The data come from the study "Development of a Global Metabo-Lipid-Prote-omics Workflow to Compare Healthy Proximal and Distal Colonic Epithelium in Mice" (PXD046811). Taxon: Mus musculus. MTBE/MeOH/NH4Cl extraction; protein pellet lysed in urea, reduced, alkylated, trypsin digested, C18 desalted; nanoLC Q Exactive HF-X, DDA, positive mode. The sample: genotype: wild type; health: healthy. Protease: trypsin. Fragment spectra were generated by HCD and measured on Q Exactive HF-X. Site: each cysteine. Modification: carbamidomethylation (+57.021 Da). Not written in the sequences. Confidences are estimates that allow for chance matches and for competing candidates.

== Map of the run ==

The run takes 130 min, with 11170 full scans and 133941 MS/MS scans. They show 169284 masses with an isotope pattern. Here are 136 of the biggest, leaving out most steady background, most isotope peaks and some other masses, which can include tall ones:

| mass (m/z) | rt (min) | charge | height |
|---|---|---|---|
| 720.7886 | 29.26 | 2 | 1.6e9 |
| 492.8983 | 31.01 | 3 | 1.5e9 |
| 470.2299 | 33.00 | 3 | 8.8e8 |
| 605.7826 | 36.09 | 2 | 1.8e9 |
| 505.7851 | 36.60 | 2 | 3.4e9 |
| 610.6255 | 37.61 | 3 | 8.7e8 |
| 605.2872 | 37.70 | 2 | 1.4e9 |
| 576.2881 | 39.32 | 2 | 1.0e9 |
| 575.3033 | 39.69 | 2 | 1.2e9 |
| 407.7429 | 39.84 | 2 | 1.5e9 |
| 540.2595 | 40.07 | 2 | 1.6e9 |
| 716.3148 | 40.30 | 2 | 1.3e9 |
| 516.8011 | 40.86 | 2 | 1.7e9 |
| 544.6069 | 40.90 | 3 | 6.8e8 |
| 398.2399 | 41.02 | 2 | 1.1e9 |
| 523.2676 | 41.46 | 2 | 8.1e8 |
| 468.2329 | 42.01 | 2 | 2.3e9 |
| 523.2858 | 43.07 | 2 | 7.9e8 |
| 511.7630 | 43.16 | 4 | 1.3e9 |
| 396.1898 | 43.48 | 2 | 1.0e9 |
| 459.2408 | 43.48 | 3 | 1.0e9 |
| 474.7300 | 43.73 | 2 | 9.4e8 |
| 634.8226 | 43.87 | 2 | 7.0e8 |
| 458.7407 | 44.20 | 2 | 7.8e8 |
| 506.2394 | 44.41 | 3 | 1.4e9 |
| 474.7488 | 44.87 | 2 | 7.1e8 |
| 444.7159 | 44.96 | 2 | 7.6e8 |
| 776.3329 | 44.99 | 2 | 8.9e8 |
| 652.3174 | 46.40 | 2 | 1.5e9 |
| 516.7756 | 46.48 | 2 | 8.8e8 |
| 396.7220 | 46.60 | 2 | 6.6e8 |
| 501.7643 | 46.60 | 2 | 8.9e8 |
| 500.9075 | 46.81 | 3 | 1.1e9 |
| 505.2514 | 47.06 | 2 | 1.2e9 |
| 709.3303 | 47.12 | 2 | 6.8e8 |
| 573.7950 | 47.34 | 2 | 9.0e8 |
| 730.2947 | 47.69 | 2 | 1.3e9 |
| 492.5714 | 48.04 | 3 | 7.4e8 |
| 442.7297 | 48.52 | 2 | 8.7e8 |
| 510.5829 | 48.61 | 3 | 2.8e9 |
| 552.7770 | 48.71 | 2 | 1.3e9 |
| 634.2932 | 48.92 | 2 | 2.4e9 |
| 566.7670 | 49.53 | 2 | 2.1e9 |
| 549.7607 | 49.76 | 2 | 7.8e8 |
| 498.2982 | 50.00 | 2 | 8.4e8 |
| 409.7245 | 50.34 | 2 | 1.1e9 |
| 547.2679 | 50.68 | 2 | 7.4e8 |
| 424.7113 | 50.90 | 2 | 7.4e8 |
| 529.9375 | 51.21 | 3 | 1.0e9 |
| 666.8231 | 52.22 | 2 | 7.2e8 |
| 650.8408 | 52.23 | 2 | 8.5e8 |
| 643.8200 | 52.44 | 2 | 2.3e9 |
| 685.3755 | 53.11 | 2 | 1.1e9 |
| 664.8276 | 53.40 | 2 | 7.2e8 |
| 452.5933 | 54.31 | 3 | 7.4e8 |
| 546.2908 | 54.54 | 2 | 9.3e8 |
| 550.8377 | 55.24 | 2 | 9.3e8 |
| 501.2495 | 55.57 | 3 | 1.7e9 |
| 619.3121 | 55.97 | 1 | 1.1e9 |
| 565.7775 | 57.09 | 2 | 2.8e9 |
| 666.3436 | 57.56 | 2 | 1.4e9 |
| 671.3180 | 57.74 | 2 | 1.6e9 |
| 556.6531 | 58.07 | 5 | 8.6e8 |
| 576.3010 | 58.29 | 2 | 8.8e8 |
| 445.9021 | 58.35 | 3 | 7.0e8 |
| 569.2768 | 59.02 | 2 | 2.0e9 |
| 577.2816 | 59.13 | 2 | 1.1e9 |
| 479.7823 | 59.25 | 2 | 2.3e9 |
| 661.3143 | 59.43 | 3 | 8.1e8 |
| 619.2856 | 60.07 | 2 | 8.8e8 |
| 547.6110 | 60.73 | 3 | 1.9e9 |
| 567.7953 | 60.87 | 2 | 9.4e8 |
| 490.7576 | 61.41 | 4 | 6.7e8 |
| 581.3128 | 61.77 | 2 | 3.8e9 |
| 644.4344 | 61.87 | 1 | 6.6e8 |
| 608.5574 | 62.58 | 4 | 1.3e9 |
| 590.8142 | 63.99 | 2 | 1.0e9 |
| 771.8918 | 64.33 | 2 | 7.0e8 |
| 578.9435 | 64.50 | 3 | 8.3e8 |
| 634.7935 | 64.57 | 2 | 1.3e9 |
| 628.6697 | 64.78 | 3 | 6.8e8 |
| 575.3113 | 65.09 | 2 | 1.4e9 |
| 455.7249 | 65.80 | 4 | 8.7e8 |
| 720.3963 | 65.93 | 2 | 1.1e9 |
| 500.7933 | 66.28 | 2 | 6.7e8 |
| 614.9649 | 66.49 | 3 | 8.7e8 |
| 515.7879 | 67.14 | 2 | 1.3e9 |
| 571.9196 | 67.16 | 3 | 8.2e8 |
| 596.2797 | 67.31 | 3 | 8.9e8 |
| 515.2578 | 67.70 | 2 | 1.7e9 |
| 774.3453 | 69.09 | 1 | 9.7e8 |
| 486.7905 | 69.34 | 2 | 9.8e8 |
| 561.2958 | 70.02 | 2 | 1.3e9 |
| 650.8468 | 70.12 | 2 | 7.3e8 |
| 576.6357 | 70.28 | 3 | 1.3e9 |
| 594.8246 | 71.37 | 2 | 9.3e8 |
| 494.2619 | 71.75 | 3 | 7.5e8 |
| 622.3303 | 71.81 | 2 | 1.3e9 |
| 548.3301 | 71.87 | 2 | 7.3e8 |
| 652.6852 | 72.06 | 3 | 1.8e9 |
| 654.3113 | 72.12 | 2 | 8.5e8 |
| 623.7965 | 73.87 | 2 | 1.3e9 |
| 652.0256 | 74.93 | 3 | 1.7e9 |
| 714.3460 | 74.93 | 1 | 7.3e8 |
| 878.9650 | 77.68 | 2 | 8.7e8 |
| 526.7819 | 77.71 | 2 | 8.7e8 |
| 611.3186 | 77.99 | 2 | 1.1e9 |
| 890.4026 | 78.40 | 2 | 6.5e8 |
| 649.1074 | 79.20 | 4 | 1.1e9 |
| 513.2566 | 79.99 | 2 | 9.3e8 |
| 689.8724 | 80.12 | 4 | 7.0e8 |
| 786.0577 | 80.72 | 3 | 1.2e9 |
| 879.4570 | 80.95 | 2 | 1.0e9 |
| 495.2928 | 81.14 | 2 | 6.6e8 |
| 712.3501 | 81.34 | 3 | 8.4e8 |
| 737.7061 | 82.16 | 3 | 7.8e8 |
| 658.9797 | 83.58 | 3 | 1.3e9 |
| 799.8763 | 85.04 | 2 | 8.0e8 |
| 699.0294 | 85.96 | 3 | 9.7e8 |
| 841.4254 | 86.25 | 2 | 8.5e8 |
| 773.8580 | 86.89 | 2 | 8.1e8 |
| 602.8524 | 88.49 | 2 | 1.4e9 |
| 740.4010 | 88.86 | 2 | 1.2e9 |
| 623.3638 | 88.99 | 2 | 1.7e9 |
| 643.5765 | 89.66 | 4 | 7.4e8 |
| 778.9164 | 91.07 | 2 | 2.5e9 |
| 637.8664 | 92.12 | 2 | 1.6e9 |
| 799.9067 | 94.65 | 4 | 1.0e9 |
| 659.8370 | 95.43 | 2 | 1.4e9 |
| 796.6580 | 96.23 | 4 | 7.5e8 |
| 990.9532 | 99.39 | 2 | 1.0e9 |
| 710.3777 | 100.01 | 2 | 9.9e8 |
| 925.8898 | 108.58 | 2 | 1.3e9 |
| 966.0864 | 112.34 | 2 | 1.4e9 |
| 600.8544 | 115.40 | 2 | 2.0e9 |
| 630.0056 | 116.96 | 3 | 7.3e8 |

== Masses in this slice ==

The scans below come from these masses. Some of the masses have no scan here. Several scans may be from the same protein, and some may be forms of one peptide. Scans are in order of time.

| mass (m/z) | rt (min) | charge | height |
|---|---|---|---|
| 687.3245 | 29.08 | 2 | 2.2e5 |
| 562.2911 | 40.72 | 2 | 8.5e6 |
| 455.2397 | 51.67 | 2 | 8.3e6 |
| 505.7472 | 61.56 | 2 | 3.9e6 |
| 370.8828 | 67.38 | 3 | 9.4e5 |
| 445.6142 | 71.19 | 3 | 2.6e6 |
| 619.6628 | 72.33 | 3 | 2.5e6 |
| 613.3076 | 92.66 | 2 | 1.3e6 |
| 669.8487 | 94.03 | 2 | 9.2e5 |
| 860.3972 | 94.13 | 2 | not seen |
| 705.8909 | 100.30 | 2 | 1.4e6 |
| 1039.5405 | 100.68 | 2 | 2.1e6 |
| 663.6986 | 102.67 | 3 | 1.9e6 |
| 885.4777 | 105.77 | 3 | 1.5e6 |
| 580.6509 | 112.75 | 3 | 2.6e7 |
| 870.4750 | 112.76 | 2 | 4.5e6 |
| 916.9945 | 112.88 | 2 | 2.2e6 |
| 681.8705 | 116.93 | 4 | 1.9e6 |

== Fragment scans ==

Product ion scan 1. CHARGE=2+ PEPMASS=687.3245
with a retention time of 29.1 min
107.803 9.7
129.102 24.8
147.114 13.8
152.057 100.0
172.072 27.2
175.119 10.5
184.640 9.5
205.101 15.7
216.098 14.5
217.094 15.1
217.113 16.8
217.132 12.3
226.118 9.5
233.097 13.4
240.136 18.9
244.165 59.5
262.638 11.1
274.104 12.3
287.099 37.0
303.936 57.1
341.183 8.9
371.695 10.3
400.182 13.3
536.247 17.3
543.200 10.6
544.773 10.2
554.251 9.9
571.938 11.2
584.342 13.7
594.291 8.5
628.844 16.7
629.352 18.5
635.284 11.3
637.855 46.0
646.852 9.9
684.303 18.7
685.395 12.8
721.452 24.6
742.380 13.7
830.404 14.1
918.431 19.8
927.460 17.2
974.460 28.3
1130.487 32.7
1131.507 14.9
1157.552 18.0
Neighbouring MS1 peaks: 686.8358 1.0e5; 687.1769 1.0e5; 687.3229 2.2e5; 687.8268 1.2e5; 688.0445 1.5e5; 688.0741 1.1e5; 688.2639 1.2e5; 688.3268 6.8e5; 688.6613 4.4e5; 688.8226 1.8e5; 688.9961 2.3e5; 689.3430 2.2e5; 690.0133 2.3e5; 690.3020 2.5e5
Interpreted peaks: 147.114 [y1], 244.165 [y2], 584.342 [y5], 685.395 [y6], 974.460 [y8], 172.072 [b2], 287.099 [b3], 400.182 [b4], 1130.487 [b10], 129.102 [y1-H2O], 341.183 [int(PDK)]
Call: NGDICETPDKPK (0.98)
Source protein: Survival motor neuron protein (Smn1, P97801)

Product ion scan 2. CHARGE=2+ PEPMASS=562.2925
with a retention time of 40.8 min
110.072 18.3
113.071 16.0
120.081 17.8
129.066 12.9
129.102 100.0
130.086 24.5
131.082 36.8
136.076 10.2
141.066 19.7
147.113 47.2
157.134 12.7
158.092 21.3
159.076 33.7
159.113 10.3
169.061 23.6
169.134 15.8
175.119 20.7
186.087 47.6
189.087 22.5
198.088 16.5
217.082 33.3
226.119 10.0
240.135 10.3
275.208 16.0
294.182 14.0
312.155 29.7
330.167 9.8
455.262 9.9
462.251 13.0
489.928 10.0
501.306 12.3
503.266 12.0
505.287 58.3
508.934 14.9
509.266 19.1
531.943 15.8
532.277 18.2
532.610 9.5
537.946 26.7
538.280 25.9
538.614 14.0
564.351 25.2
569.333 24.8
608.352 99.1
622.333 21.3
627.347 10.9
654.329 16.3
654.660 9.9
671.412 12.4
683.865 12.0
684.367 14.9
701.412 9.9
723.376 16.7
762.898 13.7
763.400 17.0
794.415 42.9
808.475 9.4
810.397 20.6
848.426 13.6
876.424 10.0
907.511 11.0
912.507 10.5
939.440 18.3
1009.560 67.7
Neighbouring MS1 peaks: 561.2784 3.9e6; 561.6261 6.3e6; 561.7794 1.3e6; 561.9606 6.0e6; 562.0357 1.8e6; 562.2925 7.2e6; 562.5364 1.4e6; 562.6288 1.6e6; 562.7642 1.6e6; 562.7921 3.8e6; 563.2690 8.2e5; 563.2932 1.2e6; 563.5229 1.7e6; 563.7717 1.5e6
Interpreted peaks: 147.113 [y1], 608.352 [y5], 723.376 [y6], 794.415 [y7], 217.082 [b2], 330.167 [b3], 129.102 [y1-H2O], 130.086 [y1-NH3], 312.155 [b3-H2O], 189.087 [a2], 110.072 [Imm-H]
Call: DTIADPHNLK (0.99)
Source protein: Oxaloacetate tautomerase Fahd2a, mitochondrial (Fahd2a, Q3TC72)
Probably co-isolated: ASGTNDKPGGPHYILR (3+), giving 159.076 [b2], 175.119 [y1], 564.351 [y4], 701.412 [y5], 912.507 [y8], 1009.560 [y9]

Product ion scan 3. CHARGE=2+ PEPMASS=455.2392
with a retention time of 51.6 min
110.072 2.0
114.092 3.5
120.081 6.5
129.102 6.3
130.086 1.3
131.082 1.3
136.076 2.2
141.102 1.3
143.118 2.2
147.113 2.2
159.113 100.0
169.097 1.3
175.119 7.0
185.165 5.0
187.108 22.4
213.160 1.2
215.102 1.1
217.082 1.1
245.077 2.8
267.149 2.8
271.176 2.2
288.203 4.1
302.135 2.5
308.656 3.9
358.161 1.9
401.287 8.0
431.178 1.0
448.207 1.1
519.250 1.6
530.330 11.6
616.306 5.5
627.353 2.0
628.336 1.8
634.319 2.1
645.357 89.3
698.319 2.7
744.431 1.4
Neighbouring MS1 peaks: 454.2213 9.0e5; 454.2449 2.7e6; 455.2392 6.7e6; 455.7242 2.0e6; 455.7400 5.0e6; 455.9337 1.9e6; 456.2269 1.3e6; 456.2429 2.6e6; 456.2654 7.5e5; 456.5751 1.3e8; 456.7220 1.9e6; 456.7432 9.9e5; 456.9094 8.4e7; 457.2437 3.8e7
Interpreted peaks: 175.119 [y1], 288.203 [y2], 401.287 [y3], 271.176 [y2-NH3], 136.076 [Imm-Y]
Call: EYTDIIR (0.55); other (0.45)
Source protein: Ubiquitin-conjugating enzyme E2 R1 (Cdc34, Q8CFI2), if the peptide is right

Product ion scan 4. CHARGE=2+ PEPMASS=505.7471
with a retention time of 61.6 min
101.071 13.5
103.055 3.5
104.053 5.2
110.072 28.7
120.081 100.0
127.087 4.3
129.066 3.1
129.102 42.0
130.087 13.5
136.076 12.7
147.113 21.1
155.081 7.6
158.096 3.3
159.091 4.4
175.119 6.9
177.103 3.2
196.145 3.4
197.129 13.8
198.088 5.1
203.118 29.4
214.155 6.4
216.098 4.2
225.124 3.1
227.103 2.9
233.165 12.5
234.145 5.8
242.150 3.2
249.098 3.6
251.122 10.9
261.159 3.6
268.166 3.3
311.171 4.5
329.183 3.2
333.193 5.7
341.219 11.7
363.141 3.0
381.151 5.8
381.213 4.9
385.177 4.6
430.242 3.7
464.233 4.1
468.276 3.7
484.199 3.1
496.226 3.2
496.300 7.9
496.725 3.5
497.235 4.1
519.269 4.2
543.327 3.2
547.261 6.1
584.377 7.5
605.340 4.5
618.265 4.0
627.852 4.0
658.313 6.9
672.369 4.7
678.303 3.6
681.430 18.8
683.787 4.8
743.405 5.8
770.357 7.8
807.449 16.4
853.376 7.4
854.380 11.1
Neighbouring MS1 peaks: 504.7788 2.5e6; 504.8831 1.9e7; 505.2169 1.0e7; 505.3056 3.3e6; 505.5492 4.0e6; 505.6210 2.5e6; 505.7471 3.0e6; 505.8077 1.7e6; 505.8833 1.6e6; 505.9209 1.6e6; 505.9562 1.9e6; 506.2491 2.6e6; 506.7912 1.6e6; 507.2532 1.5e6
Interpreted peaks: 147.113 [y1], 333.193 [y2], 464.233 [y3], 658.313 [y5], 225.124 [b2], 547.261 [b5], 678.303 [b6], 129.102 [y1-H2O], 130.087 [y1-NH3], 385.177 [y6-NH3²⁺], 197.129 [a2], 519.269 [a5], 497.235 [prec-NH3²⁺], 101.071 [Imm-Q], 104.053 [Imm-M], 110.072 [Imm-H], 159.091 [Imm-W]
Call: [Gln->pyro-Glu]-QLQGHMWK (0.99)
Source protein: Enolase-phosphatase E1 (Enoph1, Q8BGB7)
Probably co-isolated: GPLAELPSAR (2+), giving 155.081 [b2], 175.119 [y1], 268.166 [b3], 430.242 [y4], 543.327 [y5], 672.369 [y6], 743.405 [y7]

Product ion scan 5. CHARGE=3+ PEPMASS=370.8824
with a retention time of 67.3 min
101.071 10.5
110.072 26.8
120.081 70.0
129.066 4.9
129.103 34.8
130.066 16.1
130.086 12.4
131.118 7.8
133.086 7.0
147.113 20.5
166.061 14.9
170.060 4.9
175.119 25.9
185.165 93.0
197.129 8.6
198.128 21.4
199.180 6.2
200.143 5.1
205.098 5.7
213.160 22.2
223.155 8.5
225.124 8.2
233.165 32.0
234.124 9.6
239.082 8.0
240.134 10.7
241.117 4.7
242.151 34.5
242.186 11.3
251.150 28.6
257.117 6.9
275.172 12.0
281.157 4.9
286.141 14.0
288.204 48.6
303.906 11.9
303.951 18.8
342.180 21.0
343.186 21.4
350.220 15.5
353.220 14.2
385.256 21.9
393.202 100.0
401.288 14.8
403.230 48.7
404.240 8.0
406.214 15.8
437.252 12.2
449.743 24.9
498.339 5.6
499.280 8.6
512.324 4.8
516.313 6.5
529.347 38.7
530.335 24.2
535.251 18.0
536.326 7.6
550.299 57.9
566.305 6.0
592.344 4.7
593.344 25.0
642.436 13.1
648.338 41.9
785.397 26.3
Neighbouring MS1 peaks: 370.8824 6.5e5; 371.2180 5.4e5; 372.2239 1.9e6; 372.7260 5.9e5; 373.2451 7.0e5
Interpreted peaks: 147.113 [y1], 275.172 [y3], 406.214 [y4], 535.251 [y5], 648.338 [y6], 785.397 [y7], 393.202 [y7²⁺], 449.743 [y8²⁺], 499.280 [y9²⁺], 213.160 [b2], 353.220 [b6²⁺], 129.103 [y1-H2O], 130.086 [y1-NH3], 185.165 [a2], 350.220 [int(VIH)], 110.072 [Imm-H]
Call: IVIHLEMGAK (0.99)
Source protein: Carboxypeptidase Q (Cpq, Q9WVJ3)

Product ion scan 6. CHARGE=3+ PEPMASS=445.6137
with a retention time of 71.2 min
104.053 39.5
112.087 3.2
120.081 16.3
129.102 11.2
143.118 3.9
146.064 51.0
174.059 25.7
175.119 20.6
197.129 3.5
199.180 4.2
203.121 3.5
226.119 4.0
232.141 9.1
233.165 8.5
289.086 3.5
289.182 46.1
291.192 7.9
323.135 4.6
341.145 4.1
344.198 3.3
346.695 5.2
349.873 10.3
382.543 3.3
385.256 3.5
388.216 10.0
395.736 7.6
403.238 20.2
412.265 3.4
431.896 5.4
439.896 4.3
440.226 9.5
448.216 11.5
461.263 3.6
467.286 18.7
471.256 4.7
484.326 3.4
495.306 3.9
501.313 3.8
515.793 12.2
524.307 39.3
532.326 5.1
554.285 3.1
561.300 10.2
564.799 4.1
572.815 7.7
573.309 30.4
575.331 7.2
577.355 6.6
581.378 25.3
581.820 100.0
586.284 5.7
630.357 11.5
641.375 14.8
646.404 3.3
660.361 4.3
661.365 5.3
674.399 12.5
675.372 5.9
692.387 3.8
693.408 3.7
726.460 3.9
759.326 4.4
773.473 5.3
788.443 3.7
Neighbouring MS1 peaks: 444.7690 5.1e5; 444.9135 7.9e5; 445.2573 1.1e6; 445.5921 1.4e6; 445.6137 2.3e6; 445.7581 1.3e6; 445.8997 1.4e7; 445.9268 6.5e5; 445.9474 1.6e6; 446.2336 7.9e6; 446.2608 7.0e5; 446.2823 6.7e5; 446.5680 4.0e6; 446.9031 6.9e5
Interpreted peaks: 175.119 [y1], 385.256 [y3], 484.326 [y4], 581.378 [y5], 291.192 [y5²⁺], 412.265 [b4], 641.375 [b6], 495.306 [b5-H2O], 467.286 [b9-NH3²⁺], 112.087 [Imm-R-NH3]
Call: RALATQLPVIPR (0.90)
Source protein: Oxaloacetate tautomerase Fahd2a, mitochondrial (Fahd2a, Q3TC72)
Probably co-isolated: TRVFAVVITDGR (3+), giving 232.141 [y2], 448.216 [y4], 561.300 [y5], 575.331 [b5], 674.399 [b6], 773.473 [b7]

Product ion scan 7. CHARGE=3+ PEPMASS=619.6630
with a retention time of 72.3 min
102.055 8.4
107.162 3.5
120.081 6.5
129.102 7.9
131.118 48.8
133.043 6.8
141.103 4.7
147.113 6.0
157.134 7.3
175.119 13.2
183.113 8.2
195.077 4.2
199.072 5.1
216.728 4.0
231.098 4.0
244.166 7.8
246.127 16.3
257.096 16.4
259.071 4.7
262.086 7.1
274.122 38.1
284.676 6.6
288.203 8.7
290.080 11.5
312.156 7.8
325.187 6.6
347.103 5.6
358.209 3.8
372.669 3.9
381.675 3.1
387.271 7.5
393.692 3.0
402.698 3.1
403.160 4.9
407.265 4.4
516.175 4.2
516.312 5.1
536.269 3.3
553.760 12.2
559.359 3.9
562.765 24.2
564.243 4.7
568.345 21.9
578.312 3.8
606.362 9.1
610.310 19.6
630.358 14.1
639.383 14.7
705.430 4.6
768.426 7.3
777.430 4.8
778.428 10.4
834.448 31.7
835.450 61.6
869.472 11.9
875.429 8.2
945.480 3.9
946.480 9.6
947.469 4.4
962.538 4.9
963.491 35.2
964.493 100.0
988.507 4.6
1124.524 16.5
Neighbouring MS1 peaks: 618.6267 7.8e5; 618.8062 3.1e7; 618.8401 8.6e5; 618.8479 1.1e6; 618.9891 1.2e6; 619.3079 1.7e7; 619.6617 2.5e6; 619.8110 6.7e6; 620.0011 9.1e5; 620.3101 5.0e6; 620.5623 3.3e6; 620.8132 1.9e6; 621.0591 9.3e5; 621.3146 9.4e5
Interpreted peaks: nothing assigned
Call: unknown
Some peaks fit a peptide that may have been co-isolated: LCEGFNEVLR (2+), giving 175.119 [y1], 274.122 [b2], 288.203 [y2], 387.271 [y3], 516.312 [y4], 630.358 [y5], 777.430 [y6], 834.448 [y7], 963.491 [y8]

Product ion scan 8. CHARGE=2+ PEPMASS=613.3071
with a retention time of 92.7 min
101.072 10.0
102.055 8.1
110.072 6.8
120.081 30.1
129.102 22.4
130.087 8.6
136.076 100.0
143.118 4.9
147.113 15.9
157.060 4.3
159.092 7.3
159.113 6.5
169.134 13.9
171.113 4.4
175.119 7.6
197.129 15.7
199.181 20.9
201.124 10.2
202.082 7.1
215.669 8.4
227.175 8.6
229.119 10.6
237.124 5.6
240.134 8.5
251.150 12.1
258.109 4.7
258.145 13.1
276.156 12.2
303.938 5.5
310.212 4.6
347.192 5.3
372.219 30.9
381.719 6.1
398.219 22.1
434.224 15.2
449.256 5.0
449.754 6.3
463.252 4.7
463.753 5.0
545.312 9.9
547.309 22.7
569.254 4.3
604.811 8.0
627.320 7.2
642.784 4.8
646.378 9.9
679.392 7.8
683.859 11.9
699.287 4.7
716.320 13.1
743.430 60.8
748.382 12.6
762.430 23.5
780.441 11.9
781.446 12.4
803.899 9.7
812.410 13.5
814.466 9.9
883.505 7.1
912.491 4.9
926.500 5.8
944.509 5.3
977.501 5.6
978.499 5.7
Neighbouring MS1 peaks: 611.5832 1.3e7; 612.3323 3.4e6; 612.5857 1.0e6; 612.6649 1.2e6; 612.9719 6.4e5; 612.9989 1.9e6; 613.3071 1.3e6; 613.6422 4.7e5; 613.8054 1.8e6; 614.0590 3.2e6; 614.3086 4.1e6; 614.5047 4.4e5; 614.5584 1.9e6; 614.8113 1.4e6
Interpreted peaks: 147.113 [y1], 276.156 [y2], 347.192 [y3], 434.224 [y4], 547.309 [y5], 129.102 [y1-H2O], 130.087 [y1-NH3], 258.145 [y2-H2O], 102.055 [Imm-E], 136.076 [Imm-Y]
Call: SENYGKISAEK (0.85); other (0.15)
Source protein: R3H domain containing 1 (R3hdm1, E9Q9Q2)

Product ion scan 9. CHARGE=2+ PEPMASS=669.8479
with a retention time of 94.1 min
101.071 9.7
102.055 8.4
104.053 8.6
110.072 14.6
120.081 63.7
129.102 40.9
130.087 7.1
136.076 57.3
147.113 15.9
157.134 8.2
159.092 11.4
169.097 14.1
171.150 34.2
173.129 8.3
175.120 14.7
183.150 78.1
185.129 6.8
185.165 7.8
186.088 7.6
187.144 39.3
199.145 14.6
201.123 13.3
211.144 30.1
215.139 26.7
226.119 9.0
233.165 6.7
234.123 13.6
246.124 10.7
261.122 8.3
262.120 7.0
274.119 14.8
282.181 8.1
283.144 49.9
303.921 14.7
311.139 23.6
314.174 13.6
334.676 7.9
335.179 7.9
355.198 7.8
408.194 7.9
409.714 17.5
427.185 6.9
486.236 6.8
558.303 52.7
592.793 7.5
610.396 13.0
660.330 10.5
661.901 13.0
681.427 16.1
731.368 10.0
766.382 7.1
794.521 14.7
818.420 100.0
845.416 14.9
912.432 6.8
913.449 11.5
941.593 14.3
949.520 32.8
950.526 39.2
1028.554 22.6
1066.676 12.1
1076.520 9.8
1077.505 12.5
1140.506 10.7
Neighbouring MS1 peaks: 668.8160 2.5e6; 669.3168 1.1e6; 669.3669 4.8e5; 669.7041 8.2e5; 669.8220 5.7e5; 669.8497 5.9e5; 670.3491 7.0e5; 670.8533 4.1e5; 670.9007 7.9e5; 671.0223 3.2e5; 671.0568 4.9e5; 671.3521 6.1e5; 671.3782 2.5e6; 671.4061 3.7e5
Interpreted peaks: 147.113 [y1], 558.303 [y4], 818.420 [y6], 409.714 [y6²⁺], 1028.554 [y8], 311.139 [b2], 408.194 [b3], 129.102 [y1-H2O], 130.087 [y1-NH3], 283.144 [a2], 486.236 [int(PYPQ)], 101.071 [Imm-Q], 120.081 [Imm-F], 136.076 [Imm-Y], 159.092 [Imm-W]
Call: FYPIPYPQWK (0.99)
Source protein: Alpha-1,4-N-acetylglucosaminyltransferase (A4gnt, Q14BT6)

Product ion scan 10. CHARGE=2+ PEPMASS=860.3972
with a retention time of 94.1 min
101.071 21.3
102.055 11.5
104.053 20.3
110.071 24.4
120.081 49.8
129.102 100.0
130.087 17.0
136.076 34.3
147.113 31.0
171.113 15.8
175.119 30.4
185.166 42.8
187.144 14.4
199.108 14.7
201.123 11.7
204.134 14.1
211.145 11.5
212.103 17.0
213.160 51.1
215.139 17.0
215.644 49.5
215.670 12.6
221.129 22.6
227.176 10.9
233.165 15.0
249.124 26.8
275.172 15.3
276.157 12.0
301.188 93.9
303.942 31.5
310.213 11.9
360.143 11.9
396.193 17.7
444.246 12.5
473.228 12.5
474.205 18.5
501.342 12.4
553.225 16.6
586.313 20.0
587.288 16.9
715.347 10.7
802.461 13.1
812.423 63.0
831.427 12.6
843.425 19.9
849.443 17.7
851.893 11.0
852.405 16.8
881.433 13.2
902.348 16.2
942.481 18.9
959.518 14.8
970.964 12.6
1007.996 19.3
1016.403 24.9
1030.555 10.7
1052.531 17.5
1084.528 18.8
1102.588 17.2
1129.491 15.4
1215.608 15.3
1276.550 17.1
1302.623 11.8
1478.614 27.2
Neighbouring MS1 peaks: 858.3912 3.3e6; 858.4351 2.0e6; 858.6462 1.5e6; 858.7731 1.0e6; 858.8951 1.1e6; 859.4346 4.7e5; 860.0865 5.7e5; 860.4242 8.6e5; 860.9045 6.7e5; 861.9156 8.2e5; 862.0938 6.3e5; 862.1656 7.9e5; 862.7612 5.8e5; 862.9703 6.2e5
Interpreted peaks: 175.119 [y1], 553.225 [y4], 902.348 [y7], 1016.403 [y8], 1129.491 [y9], 1276.550 [y10], 1478.614 [y12], 444.246 [b4], 1052.531 [b9], 851.893 [prec-NH3²⁺], 104.053 [Imm-M], 120.081 [Imm-F]
Call: KISDFLNSFDMSCR (0.99)
Source protein: Protein BRICK1 (Brk1, Q91VR8)

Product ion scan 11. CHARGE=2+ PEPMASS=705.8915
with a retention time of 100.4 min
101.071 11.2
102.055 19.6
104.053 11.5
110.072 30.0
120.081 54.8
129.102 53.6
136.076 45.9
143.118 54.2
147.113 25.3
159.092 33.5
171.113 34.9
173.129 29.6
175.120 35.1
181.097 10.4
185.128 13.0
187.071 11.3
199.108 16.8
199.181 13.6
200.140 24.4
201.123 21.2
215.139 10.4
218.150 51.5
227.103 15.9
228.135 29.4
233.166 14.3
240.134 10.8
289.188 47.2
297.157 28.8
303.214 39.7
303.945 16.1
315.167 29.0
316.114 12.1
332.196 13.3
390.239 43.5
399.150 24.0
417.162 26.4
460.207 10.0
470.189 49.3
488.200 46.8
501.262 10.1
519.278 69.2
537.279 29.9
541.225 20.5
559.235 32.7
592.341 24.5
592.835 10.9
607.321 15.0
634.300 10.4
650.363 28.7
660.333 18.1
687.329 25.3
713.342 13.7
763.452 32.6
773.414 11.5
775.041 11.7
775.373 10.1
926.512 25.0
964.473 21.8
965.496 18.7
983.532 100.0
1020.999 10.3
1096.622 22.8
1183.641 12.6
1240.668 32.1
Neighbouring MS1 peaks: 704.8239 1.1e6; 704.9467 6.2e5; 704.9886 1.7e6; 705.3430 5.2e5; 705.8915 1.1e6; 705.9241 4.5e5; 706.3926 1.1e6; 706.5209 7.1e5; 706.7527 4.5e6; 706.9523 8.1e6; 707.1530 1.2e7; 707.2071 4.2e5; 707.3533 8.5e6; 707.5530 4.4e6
Interpreted peaks: 175.120 [y1], 537.279 [y4], 650.363 [y5], 763.452 [y6], 926.512 [y7], 983.532 [y8], 1096.622 [y9], 1183.641 [y10], 1240.668 [y11], 171.113 [b2], 228.135 [b3], 315.167 [b4], 297.157 [b4-H2O], 143.118 [a2], 200.140 [a3], 390.239 [int(YLL)], 120.081 [Imm-F], 136.076 [Imm-Y]
Call: AVGSIGYLLFTNR (0.99)
Source protein: Low-density lipoprotein receptor (Ldlr, P35951)

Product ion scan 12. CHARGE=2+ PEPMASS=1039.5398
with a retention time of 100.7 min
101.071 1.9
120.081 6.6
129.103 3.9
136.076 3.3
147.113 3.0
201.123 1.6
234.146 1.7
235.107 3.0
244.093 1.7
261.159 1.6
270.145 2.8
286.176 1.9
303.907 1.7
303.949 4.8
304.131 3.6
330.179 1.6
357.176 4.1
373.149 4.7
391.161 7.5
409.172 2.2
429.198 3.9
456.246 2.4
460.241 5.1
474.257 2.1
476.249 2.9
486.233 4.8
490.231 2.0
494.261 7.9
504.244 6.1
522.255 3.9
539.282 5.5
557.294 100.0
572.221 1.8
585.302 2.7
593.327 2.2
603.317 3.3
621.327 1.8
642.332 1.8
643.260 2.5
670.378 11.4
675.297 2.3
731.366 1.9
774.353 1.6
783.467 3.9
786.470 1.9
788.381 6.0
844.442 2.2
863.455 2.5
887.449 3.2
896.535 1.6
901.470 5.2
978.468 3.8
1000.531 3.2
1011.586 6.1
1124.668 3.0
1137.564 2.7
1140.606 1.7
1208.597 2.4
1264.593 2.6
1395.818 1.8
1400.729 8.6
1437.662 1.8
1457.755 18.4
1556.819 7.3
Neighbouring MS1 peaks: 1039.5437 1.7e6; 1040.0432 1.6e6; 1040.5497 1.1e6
Interpreted peaks: 147.113 [y1], 234.146 [y2], 460.241 [y4], 557.294 [y5], 670.378 [y6], 783.467 [y7], 896.535 [y8], 1140.606 [y10], 1400.729 [y12], 1457.755 [y13], 1556.819 [y14], 235.107 [b2], 409.172 [b4], 522.255 [b5], 621.327 [b6], 129.103 [y1-H2O], 539.282 [y5-H2O], 304.131 [b3-H2O], 391.161 [b4-H2O], 504.244 [b5-H2O], 603.317 [b6-H2O], 494.261 [a5], 593.327 [a6], 201.123 [int(SI)], 731.366 [int(PYDEII)], 120.081 [Imm-F], 136.076 [Imm-Y]
Call: FSSSIVGPYDEIILPPESK (0.99)
Source protein: Oxaloacetate tautomerase Fahd2a, mitochondrial (Fahd2a, Q3TC72)

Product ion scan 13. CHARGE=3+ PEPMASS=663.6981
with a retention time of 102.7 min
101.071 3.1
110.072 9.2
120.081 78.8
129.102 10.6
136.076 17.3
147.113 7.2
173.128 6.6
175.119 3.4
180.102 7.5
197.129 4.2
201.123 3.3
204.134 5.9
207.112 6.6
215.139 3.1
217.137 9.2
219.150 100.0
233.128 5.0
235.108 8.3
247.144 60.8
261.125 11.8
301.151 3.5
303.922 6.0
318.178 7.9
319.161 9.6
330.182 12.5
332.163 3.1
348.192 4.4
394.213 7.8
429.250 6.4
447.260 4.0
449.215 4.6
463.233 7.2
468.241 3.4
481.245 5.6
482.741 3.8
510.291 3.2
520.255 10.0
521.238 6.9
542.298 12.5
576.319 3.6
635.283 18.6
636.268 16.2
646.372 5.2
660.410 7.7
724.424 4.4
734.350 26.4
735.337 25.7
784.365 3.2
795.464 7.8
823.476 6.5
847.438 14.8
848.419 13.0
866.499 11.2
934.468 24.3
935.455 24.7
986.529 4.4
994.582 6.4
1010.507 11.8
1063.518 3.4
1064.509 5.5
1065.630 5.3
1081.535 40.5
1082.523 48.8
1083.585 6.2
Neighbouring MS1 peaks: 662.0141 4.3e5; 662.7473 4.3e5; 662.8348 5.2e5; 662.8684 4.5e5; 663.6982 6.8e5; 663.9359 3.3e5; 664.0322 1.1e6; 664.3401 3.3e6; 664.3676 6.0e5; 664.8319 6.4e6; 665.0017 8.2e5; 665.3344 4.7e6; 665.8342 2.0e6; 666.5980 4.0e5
Interpreted peaks: 147.113 [y1], 510.291 [y4], 724.424 [y6], 795.464 [y7], 866.499 [y8], 646.372 [b6], 1010.507 [b10], 129.102 [y1-H2O], 120.081 [b2-NH3²⁺], 468.241 [b9-H2O²⁺], 136.076 [Imm-Y]
Call: RVGVFSYGSGLAATLYSLK (0.90)
Source protein: Hydroxymethylglutaryl-CoA synthase, cytoplasmic (Hmgcs1, Q8JZK9)

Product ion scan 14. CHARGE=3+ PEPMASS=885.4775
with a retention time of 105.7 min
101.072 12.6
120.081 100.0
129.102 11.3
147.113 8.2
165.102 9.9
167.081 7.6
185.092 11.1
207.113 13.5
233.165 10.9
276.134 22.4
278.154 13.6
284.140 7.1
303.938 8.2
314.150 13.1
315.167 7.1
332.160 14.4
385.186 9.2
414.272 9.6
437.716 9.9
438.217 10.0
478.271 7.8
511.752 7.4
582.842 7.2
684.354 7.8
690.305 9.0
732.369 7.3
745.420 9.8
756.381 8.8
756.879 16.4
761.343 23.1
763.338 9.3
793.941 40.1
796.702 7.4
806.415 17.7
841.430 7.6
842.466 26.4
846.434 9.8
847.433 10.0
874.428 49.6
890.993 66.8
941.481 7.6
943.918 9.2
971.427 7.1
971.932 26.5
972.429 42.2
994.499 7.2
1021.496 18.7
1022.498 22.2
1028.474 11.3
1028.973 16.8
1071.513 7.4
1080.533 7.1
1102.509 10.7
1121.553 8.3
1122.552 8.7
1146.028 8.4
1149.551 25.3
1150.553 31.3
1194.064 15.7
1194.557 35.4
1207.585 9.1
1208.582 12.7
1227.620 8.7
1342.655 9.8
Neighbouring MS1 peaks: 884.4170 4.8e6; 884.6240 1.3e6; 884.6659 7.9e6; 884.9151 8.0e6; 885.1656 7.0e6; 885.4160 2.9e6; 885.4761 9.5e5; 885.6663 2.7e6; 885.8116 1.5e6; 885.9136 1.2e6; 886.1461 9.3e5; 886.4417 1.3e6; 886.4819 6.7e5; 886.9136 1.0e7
Interpreted peaks: 147.113 [y1], 414.272 [y4], 582.842 [y13²⁺], 745.420 [y16²⁺], 793.941 [y17²⁺], 842.466 [y18²⁺], 890.993 [y19²⁺], 129.102 [y1-H2O], 315.167 [int(GSGL)], 385.186 [int(PWT)], 732.369 [int(PWTSFL)], 120.081 [Imm-F]
Call: AAPWTSFLPPPPPMPGSGLGPGKPGLK (0.90)
Source protein: Survival motor neuron protein (Smn1, P97801)
Probably co-isolated: FRCPEALFQPSFLGMESCGIHETTFNSIMK (4+), giving 278.154 [y2], 478.271 [y4], 690.305 [b5], 761.343 [b6], 874.428 [b7], 941.481 [y8], 1021.496 [b8], 1149.551 [b9], 1207.585 [y10]

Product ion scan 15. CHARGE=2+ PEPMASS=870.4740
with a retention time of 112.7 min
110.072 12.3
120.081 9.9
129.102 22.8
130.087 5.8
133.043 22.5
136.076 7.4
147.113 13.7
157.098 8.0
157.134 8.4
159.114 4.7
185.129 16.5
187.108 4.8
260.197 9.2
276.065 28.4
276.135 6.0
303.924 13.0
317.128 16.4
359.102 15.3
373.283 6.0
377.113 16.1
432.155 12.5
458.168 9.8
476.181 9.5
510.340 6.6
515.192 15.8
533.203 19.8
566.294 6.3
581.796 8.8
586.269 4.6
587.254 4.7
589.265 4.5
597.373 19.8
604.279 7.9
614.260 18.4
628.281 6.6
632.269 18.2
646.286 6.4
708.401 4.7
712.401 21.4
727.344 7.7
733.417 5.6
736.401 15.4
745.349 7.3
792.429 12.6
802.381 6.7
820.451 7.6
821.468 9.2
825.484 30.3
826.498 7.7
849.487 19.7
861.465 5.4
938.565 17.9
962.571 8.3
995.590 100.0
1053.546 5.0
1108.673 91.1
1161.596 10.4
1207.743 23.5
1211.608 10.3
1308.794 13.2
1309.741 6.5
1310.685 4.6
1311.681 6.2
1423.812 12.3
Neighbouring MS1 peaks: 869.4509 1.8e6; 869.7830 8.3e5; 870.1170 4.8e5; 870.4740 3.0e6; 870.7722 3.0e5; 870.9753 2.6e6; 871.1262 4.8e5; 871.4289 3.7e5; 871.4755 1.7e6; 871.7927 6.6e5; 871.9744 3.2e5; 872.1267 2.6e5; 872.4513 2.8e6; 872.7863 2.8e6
Interpreted peaks: 147.113 [y1], 260.197 [y2], 373.283 [y3], 510.340 [y4], 597.373 [y5], 712.401 [y6], 825.484 [y7], 938.565 [y8], 995.590 [y9], 1108.673 [y10], 1207.743 [y11], 1308.794 [y12], 1423.812 [y13], 792.429 [y14²⁺], 157.098 [b2], 317.128 [b3], 432.155 [b4], 533.203 [b5], 632.269 [b6], 745.349 [b7], 802.381 [b8], 130.087 [y1-NH3], 515.192 [b5-H2O], 614.260 [b6-H2O], 727.344 [b7-H2O], 129.102 [a2], 604.279 [a6], 861.465 [prec-H2O²⁺], 276.065 [int(CD)], 359.102 [int(CDT-H2O)], 377.113 [int(CDT)], 476.181 [int(VCDT)], 110.072 [Imm-H], 133.043 [Imm-C(cam)]
Call: GVCDTVLGLLDSHLIK (0.99)
Source protein: 14-3-3 protein sigma (Sfn, O70456)

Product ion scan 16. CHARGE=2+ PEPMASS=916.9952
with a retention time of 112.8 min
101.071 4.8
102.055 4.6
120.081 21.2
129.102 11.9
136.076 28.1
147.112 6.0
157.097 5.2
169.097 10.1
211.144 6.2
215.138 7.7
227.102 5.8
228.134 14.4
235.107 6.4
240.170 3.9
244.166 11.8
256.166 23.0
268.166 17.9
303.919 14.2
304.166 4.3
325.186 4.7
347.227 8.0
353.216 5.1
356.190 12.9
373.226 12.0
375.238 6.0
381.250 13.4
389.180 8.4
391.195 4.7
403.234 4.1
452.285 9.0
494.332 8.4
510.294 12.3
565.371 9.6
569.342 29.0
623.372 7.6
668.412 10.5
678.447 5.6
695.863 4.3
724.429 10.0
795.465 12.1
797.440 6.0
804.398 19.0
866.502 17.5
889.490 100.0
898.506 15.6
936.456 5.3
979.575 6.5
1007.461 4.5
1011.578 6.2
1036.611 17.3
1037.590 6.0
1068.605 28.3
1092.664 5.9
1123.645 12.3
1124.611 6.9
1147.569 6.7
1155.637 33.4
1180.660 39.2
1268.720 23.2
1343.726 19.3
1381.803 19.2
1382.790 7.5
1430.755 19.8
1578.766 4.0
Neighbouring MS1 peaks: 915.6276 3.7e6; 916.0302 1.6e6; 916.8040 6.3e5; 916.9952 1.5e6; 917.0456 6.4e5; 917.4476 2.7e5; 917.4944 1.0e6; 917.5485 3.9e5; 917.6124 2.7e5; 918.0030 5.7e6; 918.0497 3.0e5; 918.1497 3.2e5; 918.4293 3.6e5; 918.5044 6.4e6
Compared with scan 13, the neutral mass is about 156.10 Da lighter. Shared peaks include that scan's y1, y4, y6, y7 and y8.
Interpreted peaks: 147.112 [y1], 347.227 [y3], 510.294 [y4], 623.372 [y5], 724.429 [y6], 795.465 [y7], 866.502 [y8], 979.575 [y9], 1036.611 [y10], 1123.645 [y11], 1180.660 [y12], 1343.726 [y13], 1430.755 [y14], 157.097 [b2], 256.166 [b3], 403.234 [b4], 129.102 [a2], 375.238 [a4], 304.166 [int(GVF)], 391.195 [int(GVFS)], 120.081 [Imm-F], 136.076 [Imm-Y]
Call: VGVFSYGSGLAATLYSLK (0.99)
Source protein: Hydroxymethylglutaryl-CoA synthase, cytoplasmic (Hmgcs1, Q8JZK9)
Probably co-isolated: LAPAVLLSGLTEVPVPTR (2+), giving 353.216 [b4], 452.285 [b5], 565.371 [b6], 569.342 [y5], 668.412 [y6], 898.506 [y8], 1068.605 [y10], 1155.637 [y11], 1268.720 [y12], 1381.803 [y13]

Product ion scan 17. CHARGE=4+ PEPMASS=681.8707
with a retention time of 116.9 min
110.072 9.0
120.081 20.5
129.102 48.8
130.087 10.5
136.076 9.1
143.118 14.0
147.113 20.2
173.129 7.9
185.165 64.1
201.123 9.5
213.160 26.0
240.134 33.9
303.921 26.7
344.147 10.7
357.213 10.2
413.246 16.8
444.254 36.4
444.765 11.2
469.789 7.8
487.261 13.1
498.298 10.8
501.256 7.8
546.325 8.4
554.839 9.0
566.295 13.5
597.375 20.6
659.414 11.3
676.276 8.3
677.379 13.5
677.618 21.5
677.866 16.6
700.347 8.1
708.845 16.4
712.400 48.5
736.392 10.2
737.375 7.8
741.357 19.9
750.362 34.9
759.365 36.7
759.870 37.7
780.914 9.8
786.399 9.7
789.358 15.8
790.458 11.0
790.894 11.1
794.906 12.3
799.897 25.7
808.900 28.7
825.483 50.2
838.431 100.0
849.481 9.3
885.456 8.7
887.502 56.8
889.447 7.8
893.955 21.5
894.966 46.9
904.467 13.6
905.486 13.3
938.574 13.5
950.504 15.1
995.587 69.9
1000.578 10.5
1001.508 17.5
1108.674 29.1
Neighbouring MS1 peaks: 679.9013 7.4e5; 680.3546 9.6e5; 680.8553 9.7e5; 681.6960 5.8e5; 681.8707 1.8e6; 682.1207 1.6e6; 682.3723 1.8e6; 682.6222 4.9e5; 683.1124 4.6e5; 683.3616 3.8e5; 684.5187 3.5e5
Compared with scan 15, this peptide measures about 984.52 Da heavier. The peaks in common include scan 15's y1, y5, y6, y7, y8, y9 and y10.
Interpreted peaks: 147.113 [y1], 597.375 [y5], 712.400 [y6], 825.483 [y7], 413.246 [y7²⁺], 938.574 [y8], 469.789 [y8²⁺], 995.587 [y9], 498.298 [y9²⁺], 1108.674 [y10], 554.839 [y10²⁺], 357.213 [b3], 708.845 [b12²⁺], 759.365 [b13²⁺], 808.900 [b14²⁺], 893.955 [b16²⁺], 950.504 [b17²⁺], 129.102 [y1-H2O], 130.087 [y1-NH3], 546.325 [y10-NH3²⁺], 240.134 [b2-H2O], 750.362 [b13-H2O²⁺], 799.897 [b14-H2O²⁺], 677.618 [prec-NH3⁴⁺], 173.129 [int(TV-CO)], 185.165 [int(VL-CO)], 201.123 [int(TV)], 213.160 [int(VL)], 110.072 [Imm-H], 677.866 [prec-NH3⁴⁺ iso1], 759.870 [b13²⁺ iso1]
Call: EKVETELRGVCDTVLGLLDSHLIK (0.90)
Source protein: 14-3-3 protein sigma (Sfn, O70456)

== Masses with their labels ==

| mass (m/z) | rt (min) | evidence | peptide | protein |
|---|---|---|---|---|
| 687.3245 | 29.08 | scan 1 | NGDICETPDKPK | Smn1 |
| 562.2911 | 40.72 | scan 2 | DTIADPHNLK | Fahd2a |
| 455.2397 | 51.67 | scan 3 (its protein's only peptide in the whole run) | EYTDIIR (uncertain) | Cdc34, if the peptide is right (rests on one peptide) |
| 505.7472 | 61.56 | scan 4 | [Gln->pyro-Glu]-QLQGHMWK | Enoph1 |
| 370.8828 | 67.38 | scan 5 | IVIHLEMGAK | Cpq |
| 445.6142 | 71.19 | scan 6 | RALATQLPVIPR | Fahd2a |
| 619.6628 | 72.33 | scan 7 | not assigned | - |
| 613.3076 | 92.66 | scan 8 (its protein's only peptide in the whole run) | SENYGKISAEK | R3hdm1 (rests on one peptide) |
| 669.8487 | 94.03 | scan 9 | FYPIPYPQWK | A4gnt |
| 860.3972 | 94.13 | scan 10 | KISDFLNSFDMSCR | Brk1 |
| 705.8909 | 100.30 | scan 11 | AVGSIGYLLFTNR | Ldlr |
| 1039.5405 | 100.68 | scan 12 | FSSSIVGPYDEIILPPESK | Fahd2a |
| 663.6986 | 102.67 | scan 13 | RVGVFSYGSGLAATLYSLK | Hmgcs1 |
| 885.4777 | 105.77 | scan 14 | AAPWTSFLPPPPPMPGSGLGPGKPGLK | Smn1 |
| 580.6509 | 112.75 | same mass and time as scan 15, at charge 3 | GVCDTVLGLLDSHLIK | Sfn |
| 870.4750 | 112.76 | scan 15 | GVCDTVLGLLDSHLIK | Sfn |
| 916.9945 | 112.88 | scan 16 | VGVFSYGSGLAATLYSLK | Hmgcs1 |
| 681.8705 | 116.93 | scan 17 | EKVETELRGVCDTVLGLLDSHLIK | Sfn |

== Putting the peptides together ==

- Scans 1 and 14: 2 peptides of Survival motor neuron protein (Smn1, P97801). These scans cover residues 53-64 and 182-208 of its 288 residues.
- Scans 2, 6 and 12: 3 peptides of Oxaloacetate tautomerase Fahd2a, mitochondrial (Fahd2a, Q3TC72). These scans cover residues 82-93, 136-154 and 224-233 of its 313 residues.
- Scans 13 and 16: 2 peptides of Hydroxymethylglutaryl-CoA synthase, cytoplasmic (Hmgcs1, Q8JZK9). These scans cover residues 369-387 of its 520 residues.
- Scans 15 and 17: 2 peptides of 14-3-3 protein sigma (Sfn, O70456). These scans cover residues 86-109 of its 248 residues.